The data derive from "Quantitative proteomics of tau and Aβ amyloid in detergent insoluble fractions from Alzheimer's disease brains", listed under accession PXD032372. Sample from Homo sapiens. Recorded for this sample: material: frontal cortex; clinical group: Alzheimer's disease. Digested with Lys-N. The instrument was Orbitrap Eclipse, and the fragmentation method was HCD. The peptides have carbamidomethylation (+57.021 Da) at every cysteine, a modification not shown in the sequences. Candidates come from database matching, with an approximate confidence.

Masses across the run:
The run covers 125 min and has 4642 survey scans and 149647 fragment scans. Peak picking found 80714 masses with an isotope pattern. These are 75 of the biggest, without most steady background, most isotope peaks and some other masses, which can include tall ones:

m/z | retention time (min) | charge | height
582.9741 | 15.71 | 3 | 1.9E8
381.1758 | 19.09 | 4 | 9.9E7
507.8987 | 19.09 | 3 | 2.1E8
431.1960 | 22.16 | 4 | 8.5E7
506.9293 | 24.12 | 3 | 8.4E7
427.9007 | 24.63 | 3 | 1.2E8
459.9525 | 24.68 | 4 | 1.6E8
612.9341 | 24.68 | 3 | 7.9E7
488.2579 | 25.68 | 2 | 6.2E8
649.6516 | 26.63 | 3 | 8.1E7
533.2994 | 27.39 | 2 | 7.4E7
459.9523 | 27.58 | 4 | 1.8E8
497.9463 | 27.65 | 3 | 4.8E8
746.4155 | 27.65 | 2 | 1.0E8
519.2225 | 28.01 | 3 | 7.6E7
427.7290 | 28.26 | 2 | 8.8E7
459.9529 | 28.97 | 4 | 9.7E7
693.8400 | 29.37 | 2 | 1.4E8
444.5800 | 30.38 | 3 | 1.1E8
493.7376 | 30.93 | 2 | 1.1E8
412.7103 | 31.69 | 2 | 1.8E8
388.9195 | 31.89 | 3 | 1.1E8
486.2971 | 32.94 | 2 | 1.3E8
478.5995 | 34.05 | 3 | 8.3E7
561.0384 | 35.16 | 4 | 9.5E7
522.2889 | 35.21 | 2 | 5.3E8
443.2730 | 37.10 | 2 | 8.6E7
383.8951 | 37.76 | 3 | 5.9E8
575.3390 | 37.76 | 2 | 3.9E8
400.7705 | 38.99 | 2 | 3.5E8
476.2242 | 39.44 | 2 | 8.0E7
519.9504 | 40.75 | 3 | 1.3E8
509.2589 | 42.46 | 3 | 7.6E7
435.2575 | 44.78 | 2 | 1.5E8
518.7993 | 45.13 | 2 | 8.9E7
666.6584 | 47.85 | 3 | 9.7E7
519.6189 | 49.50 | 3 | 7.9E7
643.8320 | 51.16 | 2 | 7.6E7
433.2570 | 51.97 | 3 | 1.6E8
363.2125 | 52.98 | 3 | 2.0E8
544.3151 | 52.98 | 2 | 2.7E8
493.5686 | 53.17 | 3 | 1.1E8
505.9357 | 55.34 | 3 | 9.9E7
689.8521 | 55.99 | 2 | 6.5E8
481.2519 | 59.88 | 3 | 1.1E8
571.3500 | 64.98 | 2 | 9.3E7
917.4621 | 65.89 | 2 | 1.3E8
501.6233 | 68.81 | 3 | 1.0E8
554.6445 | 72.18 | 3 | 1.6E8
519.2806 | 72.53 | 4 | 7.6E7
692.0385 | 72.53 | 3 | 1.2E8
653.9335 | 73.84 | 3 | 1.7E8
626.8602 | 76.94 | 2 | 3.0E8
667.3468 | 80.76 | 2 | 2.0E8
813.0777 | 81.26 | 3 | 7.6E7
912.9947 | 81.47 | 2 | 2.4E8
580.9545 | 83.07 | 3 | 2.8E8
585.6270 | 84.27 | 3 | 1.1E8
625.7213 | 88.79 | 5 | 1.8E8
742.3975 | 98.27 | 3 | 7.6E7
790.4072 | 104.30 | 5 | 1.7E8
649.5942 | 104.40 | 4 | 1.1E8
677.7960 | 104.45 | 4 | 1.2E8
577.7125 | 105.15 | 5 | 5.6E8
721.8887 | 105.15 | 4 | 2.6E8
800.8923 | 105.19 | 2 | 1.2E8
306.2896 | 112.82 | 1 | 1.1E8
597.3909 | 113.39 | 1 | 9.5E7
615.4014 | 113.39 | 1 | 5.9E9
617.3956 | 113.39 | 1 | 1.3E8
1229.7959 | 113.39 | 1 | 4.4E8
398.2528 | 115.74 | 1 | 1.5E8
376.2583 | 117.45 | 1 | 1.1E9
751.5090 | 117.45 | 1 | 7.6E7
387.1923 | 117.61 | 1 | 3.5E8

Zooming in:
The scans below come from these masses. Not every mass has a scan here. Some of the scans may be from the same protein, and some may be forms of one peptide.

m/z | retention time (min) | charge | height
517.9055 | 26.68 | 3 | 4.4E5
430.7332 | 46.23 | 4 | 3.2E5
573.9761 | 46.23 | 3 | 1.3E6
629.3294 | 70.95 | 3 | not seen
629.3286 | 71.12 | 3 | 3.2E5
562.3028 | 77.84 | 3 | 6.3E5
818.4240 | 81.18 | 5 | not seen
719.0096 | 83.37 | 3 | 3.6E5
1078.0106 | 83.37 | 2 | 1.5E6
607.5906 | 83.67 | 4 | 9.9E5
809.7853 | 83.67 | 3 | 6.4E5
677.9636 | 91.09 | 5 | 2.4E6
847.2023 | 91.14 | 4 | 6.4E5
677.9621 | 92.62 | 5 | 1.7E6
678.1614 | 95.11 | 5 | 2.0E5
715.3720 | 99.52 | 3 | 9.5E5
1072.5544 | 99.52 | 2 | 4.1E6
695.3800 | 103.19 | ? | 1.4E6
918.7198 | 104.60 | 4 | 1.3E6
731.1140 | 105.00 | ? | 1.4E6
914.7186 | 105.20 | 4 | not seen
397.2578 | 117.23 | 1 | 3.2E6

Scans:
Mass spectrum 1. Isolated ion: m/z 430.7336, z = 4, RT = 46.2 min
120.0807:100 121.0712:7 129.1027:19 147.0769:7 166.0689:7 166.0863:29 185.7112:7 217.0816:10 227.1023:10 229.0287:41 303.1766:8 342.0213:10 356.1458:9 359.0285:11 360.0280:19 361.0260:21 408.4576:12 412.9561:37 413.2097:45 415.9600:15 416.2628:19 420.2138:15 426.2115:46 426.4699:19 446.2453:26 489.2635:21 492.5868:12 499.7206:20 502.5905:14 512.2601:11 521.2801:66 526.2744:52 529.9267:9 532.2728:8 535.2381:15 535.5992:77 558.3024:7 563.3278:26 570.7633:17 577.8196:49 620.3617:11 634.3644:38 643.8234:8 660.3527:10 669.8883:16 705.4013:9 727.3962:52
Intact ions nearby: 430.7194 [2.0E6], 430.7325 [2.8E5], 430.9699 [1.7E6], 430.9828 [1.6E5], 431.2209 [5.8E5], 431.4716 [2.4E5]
Fragment annotation: imm(F) at 120.0807, b9^2+ at 521.2801, b13^2+ at 727.3962, b10^2+ at 577.8196, b11^2+ at 634.3644, y1 at 166.0863, b12^2+ at 669.8883
Leading candidate: KRTNQRGAEILADTF [0.90]

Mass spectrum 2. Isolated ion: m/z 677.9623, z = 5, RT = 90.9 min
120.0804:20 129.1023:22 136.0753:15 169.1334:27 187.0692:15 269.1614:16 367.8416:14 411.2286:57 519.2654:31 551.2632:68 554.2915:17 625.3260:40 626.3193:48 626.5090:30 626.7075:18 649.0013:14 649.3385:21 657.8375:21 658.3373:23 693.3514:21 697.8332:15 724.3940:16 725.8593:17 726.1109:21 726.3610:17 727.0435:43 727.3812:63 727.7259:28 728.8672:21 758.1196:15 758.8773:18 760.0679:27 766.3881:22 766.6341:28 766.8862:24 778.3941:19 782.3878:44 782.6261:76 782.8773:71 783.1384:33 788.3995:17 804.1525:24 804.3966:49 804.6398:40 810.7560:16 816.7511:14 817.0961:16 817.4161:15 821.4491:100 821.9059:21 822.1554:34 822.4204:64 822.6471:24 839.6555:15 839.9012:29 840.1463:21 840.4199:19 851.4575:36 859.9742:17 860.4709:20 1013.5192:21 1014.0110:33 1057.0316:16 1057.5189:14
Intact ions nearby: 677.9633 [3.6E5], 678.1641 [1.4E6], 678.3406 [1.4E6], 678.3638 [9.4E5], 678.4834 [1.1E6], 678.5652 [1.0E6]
Fragment annotation: y8 at 821.4491, b19^3+ isotope at 727.3812, y8^2+ at 411.2286, b19^3+ at 727.0435, y6 at 625.3260, b15^2+ at 851.4575, b20^3+ at 760.0679, b17^3+ isotope at 649.3385, imm(F) at 120.0804, y5 at 554.2915, y7 at 724.3940, y2 at 269.1614, imm(Y) at 136.0753, b17^3+ at 649.0013
Leading candidate: KRTNQRGAEILADTFKDYAVSTVPVADGLHL [0.90]

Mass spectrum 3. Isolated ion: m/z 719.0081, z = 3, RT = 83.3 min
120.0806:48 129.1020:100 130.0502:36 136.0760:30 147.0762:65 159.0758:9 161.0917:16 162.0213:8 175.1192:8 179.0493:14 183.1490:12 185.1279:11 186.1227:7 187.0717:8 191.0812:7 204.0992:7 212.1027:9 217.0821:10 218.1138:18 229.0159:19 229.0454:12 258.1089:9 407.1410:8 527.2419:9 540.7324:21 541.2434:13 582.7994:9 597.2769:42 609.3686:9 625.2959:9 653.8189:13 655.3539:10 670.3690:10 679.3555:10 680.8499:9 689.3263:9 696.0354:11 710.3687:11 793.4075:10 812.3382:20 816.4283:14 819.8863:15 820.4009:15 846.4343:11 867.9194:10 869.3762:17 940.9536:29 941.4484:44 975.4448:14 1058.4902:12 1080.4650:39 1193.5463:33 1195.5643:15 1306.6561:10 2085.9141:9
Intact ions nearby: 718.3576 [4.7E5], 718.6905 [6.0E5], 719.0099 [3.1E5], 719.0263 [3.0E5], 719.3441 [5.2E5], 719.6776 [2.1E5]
Fragment annotation: y1 at 147.0762, imm(F) at 120.0806, b11^2+ at 597.2769, b10 at 1080.4650, y1-NH3 at 130.0502, b11 at 1193.5463, b10^2+ at 540.7324, b7 at 812.3382, y2 at 218.1138, b8 at 869.3762, b12^2+ at 653.8189, b13^2+ at 689.3263
Leading candidate: KSFCSMAGPNLIAIGSSESAQ [0.90]

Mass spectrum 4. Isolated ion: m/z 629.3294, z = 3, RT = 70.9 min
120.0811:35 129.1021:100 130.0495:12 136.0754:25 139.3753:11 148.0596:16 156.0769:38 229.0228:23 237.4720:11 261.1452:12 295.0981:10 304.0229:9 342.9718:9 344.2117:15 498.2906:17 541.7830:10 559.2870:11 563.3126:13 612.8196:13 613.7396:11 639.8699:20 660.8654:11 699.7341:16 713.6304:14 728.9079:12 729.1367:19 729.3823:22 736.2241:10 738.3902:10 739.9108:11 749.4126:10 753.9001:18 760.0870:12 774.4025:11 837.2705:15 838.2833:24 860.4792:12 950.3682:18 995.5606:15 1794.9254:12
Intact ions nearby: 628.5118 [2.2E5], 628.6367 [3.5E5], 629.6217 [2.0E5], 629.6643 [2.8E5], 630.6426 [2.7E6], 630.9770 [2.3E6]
Fragment annotation: b11^2+ at 639.8699, b8^2+ at 498.2906, y1 at 148.0596, b8 at 995.5606, y2 at 261.1452, y1-H2O at 130.0495, b13-H2O^2+ at 739.9108
Leading candidate: KLKDHM(ox)LIPVSMSELE [0.90]

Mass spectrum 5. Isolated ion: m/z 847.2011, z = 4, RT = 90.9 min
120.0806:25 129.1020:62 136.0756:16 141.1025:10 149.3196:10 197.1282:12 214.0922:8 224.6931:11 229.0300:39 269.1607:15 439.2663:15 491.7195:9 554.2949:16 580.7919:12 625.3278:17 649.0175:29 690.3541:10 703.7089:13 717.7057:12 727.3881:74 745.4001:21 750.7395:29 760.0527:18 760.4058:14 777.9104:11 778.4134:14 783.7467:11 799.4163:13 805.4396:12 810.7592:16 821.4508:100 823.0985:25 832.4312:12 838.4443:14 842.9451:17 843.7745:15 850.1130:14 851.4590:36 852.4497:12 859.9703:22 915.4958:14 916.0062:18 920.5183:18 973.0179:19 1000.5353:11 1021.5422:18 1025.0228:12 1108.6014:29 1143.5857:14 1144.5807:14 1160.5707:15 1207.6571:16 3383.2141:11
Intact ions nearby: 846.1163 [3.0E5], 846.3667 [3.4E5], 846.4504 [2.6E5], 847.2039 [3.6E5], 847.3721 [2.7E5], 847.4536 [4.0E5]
Same neutral mass as scan 2, at another charge and at about the same time. Shared peaks include scan 2's b15^2+, y2, y5, y6 and y8.
Fragment annotation: y8 at 821.4508, b13^2+ at 727.3881, b15^2+ at 851.4590, y11 at 1108.6014, b17^3+ at 649.0175, imm(F) at 120.0806, b17^2+ at 973.0179, y9 at 920.5183, y16^2+ at 842.9451, y6 at 625.3278, imm(Y) at 136.0756, y12 at 1207.6571, y5 at 554.2949, y4 at 439.2663, y2 at 269.1607, b14^2+ isotope at 778.4134, b16^2+ at 915.4958, VP internal at 197.1282, b14^2+ at 777.9104
Leading candidate: KRTNQRGAEILADTFKDYAVSTVPVADGLHL [0.90]

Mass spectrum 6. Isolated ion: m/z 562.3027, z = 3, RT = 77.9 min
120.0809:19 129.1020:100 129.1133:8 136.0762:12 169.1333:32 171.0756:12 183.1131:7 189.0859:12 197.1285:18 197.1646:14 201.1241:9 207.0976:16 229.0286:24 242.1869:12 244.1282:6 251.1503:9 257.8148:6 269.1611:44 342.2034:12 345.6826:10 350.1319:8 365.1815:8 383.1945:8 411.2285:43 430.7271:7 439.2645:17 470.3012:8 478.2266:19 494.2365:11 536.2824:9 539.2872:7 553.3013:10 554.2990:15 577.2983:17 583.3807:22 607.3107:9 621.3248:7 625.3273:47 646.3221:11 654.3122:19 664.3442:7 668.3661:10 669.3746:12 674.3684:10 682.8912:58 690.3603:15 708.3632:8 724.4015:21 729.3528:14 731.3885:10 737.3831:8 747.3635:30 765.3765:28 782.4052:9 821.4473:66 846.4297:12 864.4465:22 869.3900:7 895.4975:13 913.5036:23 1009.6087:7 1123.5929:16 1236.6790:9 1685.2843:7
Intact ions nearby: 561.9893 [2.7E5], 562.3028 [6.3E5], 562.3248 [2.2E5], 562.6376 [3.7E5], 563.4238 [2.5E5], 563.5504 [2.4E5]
Relative to scan 2, the neutral mass is about 1700.89 Da lighter. The peaks in common include scan 2's y2, y5, y6, y7, y8 and y8^2+.
Fragment annotation: y8 at 821.4473, y6 at 625.3273, y2 at 269.1611, y8^2+ at 411.2285, b7-H2O at 747.3635, b7 at 765.3765, b8 at 864.4465, y7 at 724.4015, b4 at 478.2266, b5 at 577.2983, y4 at 439.2645, y5 at 554.2990, imm(Y) at 136.0762, b8-H2O at 846.4297, b6-H2O at 646.3221, PVADGL internal at 553.3013, y6-H2O at 607.3107, y5-H2O at 536.2824, y2-H2O at 251.1503, b7^2+ at 383.1945, a7 at 737.3831, DYA internal at 350.1319, b2 at 244.1282
Leading candidate: KDYAVSTVPVADGLHL [0.99]

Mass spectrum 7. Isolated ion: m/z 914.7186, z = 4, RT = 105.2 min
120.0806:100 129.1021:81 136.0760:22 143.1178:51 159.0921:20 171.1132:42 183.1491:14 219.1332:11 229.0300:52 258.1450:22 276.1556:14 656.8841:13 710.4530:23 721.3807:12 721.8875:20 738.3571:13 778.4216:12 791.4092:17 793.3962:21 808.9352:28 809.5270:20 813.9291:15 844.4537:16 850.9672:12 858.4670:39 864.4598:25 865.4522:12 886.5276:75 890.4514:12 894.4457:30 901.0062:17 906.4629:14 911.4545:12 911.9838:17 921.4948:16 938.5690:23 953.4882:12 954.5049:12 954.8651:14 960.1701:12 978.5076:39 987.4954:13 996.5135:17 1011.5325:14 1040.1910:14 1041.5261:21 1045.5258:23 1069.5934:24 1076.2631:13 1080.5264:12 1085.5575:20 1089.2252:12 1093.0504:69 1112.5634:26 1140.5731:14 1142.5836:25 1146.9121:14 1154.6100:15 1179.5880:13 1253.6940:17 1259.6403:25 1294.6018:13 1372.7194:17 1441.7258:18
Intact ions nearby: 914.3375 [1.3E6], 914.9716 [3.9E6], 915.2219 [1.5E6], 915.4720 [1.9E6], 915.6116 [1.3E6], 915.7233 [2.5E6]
Fragment annotation: imm(F) at 120.0806, b20^2+ at 1093.0504, GL-CO internal at 143.1178, GL internal at 171.1132, b17^2+ at 978.5076, y10 at 1112.5634, b21^2+ at 1142.5836, b15^2+ at 864.4598, y11 at 1259.6403, b9 at 1069.5934, b28^3+ at 1045.5258, b8 at 938.5690, b6 at 710.4530, y3-H2O at 258.1450, b7 at 809.5270, b12^2+ isotope at 721.8875, b16-H2O^2+ at 911.9838, y12 at 1372.7194, b27^3+ at 996.5135, b14^2+ at 813.9291, y9 at 1011.5325, y3 at 276.1556, b12^2+ at 721.3807, b13^2+ at 778.4216, b26^3+ at 953.4882, y8 at 954.5049, y2 at 219.1332
Leading candidate: KLQLNIVEMKDENATLDGGDVLFTGREFFVGLS [0.99]

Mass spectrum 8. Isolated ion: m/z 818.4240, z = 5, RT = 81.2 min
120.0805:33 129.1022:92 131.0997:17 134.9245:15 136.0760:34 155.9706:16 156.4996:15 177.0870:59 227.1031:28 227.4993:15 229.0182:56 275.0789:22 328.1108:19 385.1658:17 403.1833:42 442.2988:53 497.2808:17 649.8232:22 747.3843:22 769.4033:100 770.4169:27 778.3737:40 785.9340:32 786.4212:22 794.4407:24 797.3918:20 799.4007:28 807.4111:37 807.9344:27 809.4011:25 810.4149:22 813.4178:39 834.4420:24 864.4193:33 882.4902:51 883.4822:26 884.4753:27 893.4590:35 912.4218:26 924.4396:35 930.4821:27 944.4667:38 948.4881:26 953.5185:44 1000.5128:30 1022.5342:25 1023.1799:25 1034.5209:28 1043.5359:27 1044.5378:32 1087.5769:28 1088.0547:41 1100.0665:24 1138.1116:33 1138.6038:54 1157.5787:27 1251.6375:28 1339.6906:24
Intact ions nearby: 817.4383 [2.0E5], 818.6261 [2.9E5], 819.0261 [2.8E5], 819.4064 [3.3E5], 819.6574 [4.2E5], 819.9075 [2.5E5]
Fragment annotation: b7 at 769.4033, y2 at 177.0870, b11 at 1138.6038, b4 at 442.2988, b8 at 882.4902, b9 at 953.5185, y4 at 403.1833, imm(Y) at 136.0760, b12^2+ at 649.8232, PDD internal at 328.1108, y4-H2O at 385.1658
Leading candidate: KLTVPDDIAANCIYLNIPNKGHVLLHRTPEEYPESA [0.60]

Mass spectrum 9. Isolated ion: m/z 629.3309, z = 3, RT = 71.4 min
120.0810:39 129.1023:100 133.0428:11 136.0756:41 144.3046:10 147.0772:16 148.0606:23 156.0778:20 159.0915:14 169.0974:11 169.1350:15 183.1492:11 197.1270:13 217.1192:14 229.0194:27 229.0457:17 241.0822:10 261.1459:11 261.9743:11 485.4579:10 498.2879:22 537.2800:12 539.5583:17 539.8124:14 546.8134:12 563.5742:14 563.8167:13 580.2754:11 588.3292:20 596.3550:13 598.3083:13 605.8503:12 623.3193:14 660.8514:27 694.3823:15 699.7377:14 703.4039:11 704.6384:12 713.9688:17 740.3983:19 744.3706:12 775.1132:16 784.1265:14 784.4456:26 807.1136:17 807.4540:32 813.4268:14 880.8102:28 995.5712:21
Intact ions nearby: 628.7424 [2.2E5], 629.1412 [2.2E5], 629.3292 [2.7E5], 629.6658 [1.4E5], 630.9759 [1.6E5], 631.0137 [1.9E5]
Same precursor as scan 4 and at about the same time. The peaks in common include scan 4's b8, b8^2+, y1 and y2.
Fragment annotation: y1 at 148.0606, b8^2+ at 498.2879, b8 at 995.5712, b13-NH3^2+ at 740.3983, parent-H2O^3+ at 623.3193, b14^2+ at 813.4268, b10^2+ at 596.3550, b9^2+ at 546.8134, y2 at 261.1459
Leading candidate: KLKDHM(ox)LIPVSMSELE [0.90]

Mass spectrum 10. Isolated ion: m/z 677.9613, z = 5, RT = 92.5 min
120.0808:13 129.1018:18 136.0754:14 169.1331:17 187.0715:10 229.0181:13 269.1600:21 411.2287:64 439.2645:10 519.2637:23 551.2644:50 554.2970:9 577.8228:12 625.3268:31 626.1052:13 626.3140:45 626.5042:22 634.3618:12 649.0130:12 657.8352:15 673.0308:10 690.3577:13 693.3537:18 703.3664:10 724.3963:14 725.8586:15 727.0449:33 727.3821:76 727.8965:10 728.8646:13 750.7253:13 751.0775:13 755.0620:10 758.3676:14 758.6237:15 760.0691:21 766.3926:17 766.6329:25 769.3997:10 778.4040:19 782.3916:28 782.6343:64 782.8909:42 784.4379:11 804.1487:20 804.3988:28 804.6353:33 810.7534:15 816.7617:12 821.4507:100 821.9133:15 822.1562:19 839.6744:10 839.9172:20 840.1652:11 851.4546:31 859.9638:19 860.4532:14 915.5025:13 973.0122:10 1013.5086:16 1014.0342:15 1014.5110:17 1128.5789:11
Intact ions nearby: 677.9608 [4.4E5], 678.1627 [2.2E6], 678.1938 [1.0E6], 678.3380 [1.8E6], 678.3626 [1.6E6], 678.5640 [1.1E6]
The same precursor as scan 2, but 2 min later. The peaks in common include that scan's b19^3+, b20^3+, y2, y5, y6, y7, y8 and y8^2+.
Fragment annotation: y8 at 821.4507, b19^3+ isotope at 727.3821, y8^2+ at 411.2287, b19^3+ at 727.0449, y6 at 625.3268, b15^2+ at 851.4546, y2 at 269.1600, b20^3+ at 760.0691, imm(Y) at 136.0754, y7 at 724.3963, b16^2+ at 915.5025, imm(F) at 120.0808, b10^2+ at 577.8228, b17^3+ at 649.0130, b11^2+ at 634.3618, b14-NH3^2+ at 769.3997, b18^3+ at 703.3664, y4 at 439.2645, b17^2+ at 973.0122, y5 at 554.2970
Leading candidate: KRTNQRGAEILADTFKDYAVSTVPVADGLHL [0.90]

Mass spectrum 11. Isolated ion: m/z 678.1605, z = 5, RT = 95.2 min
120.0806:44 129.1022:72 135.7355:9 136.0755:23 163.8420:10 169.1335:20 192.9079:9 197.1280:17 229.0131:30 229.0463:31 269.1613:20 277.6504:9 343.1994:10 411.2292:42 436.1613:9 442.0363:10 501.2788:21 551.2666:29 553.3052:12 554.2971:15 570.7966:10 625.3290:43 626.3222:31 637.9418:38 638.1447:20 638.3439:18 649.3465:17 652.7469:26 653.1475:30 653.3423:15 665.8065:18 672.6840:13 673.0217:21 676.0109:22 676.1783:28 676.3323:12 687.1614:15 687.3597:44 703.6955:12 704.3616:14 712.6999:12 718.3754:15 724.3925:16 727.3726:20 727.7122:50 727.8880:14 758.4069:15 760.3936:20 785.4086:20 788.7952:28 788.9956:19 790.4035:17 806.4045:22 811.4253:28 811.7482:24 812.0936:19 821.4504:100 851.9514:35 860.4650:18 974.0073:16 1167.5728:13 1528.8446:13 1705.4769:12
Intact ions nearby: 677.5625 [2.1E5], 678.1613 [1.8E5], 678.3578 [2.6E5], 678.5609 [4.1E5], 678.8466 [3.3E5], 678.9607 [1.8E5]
Against scan 5, this peptide measures about 0.99 Da heavier. Recurring here: scan 5's y2, y5, y6 and y8. Shifted by that mass, divided by the ion's charge: scan 5's b13^2+ to 727.8880, b15^2+ to 851.9514, b17^3+ to 649.3465.
Fragment annotation: y8 at 821.4504, b19^3+ isotope at 727.7122, imm(F) at 120.0806, y6 at 625.3290, y8^2+ at 411.2292, b15^2+ at 851.9514, imm(Y) at 136.0755, b4 at 501.2788, b19^3+ at 727.3726, b20^3+ at 760.3936, y2 at 269.1613, b17^3+ at 649.3465, y7 at 724.3925, y5 at 554.2971, b13^2+ at 727.8880, b18^3+ at 703.6955, y5^2+ at 277.6504
Leading candidate: KRTN(deam)QRGAEILADTFKDYAVSTVPVADGLHL [0.80]; alternatively KRTNQ(deam)RGAEILADTFKDYAVSTVPVADGLHL [0.05]
Positional isomers that this scan does not fully resolve.

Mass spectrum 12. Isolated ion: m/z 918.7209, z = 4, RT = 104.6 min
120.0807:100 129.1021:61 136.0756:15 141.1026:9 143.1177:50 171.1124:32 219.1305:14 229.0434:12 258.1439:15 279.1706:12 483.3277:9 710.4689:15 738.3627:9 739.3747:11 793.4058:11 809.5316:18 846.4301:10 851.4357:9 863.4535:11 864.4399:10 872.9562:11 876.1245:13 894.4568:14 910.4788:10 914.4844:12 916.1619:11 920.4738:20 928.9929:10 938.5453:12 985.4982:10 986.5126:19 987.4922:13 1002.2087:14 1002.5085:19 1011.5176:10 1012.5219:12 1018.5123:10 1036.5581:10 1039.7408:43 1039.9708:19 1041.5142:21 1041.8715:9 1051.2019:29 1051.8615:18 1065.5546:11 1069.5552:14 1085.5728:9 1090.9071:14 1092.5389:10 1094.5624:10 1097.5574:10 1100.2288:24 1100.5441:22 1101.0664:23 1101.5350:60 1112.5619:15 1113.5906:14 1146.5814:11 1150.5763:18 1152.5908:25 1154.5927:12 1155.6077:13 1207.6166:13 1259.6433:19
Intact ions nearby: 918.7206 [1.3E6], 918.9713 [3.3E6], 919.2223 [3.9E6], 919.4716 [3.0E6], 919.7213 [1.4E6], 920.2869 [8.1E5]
Against scan 7, the neutral mass is about 16.01 Da heavier. Shared peaks include scan 7's b6, b7, y2, y9, y10 and y11. Shifted by that mass, divided by the ion's charge: scan 7's b17^2+ to 986.5126, b21^2+ to 1150.5763.
Fragment annotation: imm(F) at 120.0807, y30^3+ at 1101.5350, b16-NH3^2+ at 920.4738, b17^2+ at 986.5126, y11 at 1259.6433, b7 at 809.5316, b21^2+ at 1150.5763, y10 at 1112.5619, y3-H2O at 258.1439, b6 at 710.4689, y2 at 219.1305, y9 isotope at 1012.5219, b15-H2O^2+ at 863.4535, b20-NH3^2+ at 1092.5389, y9 at 1011.5176, b16^2+ at 928.9929, y10-H2O at 1094.5624, b4 at 483.3277
Leading candidate: KLQLNIVEM(ox)KDENATLDGGDVLFTGREFFVGLS [0.90]

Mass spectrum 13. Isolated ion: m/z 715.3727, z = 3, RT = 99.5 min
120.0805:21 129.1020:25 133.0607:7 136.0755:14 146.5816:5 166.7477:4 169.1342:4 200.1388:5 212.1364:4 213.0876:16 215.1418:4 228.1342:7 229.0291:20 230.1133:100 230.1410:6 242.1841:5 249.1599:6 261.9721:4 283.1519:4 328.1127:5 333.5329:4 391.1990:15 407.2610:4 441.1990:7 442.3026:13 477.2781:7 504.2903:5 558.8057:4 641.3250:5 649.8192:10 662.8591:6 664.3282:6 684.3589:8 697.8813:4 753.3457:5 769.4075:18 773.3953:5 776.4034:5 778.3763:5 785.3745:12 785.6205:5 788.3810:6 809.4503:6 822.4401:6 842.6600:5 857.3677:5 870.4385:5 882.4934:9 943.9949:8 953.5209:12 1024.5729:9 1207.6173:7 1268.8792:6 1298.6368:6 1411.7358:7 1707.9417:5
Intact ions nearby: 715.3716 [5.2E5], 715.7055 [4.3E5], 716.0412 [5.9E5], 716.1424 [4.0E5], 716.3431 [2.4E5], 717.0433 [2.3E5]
Fragment annotation: y2 at 230.1133, b7 at 769.4075, y2-NH3 at 213.0876, YLN internal at 391.1990, imm(Y) at 136.0755, b4 at 442.3026, b9 at 953.5209, b12^2+ at 649.8192, b8 at 882.4934, b10 at 1024.5729, PDDI internal at 441.1990, y1 at 133.0607, LN internal at 228.1342, b9^2+ at 477.2781, b13 at 1411.7358, b12 at 1298.6368, PDD internal at 328.1127, LN-CO internal at 200.1388, b2 at 242.1841
Leading candidate: KLTVPDDIAANCIYLNIPN [0.99]

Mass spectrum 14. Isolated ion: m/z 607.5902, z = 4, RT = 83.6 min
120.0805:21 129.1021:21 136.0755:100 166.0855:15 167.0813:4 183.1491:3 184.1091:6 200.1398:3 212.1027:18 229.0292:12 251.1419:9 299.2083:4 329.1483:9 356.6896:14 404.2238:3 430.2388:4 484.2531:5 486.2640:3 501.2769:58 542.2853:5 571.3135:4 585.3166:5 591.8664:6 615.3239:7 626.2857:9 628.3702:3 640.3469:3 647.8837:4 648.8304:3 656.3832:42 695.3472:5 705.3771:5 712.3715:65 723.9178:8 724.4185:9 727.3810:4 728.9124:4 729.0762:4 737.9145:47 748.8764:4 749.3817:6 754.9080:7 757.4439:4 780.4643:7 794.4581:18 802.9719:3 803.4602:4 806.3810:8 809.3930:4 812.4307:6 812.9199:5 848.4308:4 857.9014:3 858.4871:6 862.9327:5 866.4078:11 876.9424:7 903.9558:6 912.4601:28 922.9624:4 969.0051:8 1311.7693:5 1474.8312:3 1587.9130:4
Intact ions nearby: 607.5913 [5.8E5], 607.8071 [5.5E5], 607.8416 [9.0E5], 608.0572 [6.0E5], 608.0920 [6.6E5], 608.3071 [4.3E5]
Fragment annotation: imm(Y) at 136.0755, y7 at 712.3715, y5 at 501.2769, b13^2+ at 737.9145, b12^2+ at 656.3832, b14^2+ at 794.4581, PN internal at 212.1027, y7^2+ at 356.6896, b7-NH3 at 724.4185, y5^2+ at 251.1419, y6 at 615.3239, b11^2+ at 591.8664, b15^2+ at 858.4871, PN-CO internal at 184.1091, y7-NH3 at 695.3472, b12 at 1311.7693, y5-NH3 at 484.2531, b14 at 1587.9130, b13-H2O^2+ at 728.9124, b3 at 299.2083, y4 at 404.2238, b2 at 200.1398, b6 at 628.3702, b13 at 1474.8312
Leading candidate: KAVTEVLARTIEYLQPNPASRA [0.99]

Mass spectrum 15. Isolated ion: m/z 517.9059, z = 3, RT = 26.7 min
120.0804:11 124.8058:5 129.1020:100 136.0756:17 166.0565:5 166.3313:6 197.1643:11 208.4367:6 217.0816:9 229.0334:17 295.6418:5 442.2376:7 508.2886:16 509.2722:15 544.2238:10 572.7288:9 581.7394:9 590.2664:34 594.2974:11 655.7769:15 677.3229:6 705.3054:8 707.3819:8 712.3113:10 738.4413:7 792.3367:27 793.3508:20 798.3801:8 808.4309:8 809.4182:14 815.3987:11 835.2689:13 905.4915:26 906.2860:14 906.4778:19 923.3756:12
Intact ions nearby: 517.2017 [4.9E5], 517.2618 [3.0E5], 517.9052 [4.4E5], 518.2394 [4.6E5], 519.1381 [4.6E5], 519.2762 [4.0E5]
Fragment annotation: y4 at 590.2664, y6 at 792.3367, imm(Y) at 136.0756, y10^2+ at 655.7769, y7 at 923.3756, y11^2+ at 712.3113, y9-NH3^2+ at 581.7394, y5 at 705.3054, y4^2+ at 295.6418
Leading candidate: KIMQQMSDHRYD [0.99]

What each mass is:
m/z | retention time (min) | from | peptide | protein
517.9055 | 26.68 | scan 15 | KIMQQMSDHRYD | DDAH1
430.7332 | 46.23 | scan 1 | KRTNQRGAEILADTF | DDAH1
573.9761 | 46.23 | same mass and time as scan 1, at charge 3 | KRTNQRGAEILADTF | DDAH1
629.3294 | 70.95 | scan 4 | KLKDHM(ox)LIPVSMSELE | DDAH1
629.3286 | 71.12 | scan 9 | KLKDHM(ox)LIPVSMSELE | DDAH1
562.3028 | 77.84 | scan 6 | KDYAVSTVPVADGLHL | DDAH1
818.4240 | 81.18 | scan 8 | KLTVPDDIAANCIYLNIPNKGHVLLHRTPEEYPESA (uncertain) | DDAH1, if the peptide is right
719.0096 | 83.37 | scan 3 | KSFCSMAGPNLIAIGSSESAQ | DDAH1
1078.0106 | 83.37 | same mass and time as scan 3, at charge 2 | KSFCSMAGPNLIAIGSSESAQ | DDAH1
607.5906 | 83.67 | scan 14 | KAVTEVLARTIEYLQPNPASRA | SH3GL1
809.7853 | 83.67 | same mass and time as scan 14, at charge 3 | KAVTEVLARTIEYLQPNPASRA | SH3GL1
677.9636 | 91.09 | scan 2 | KRTNQRGAEILADTFKDYAVSTVPVADGLHL | DDAH1
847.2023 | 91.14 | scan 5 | KRTNQRGAEILADTFKDYAVSTVPVADGLHL | DDAH1
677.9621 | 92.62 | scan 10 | KRTNQRGAEILADTFKDYAVSTVPVADGLHL | DDAH1
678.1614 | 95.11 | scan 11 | KRTN(deam)QRGAEILADTFKDYAVSTVPVADGLHL (site uncertain) | DDAH1
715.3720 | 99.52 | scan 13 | KLTVPDDIAANCIYLNIPN | DDAH1
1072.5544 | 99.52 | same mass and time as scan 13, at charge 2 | KLTVPDDIAANCIYLNIPN | DDAH1
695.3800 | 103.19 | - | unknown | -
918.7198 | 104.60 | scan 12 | KLQLNIVEM(ox)KDENATLDGGDVLFTGREFFVGLS | DDAH1
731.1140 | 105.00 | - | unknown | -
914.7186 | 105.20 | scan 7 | KLQLNIVEMKDENATLDGGDVLFTGREFFVGLS | DDAH1
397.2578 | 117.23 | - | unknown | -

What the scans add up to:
- Scans 1, 2, 3, 4, 5, 6, 7, 9, 10, 11, 12, 13 and 15: 8 peptides of N(G),N(G)-dimethylarginine dimethylaminohydrolase 1 (DDAH1, O94760). These scans cover residues 111-195, 199-229 and 251-266 of its 285 residues. Scan 8 may belong here too.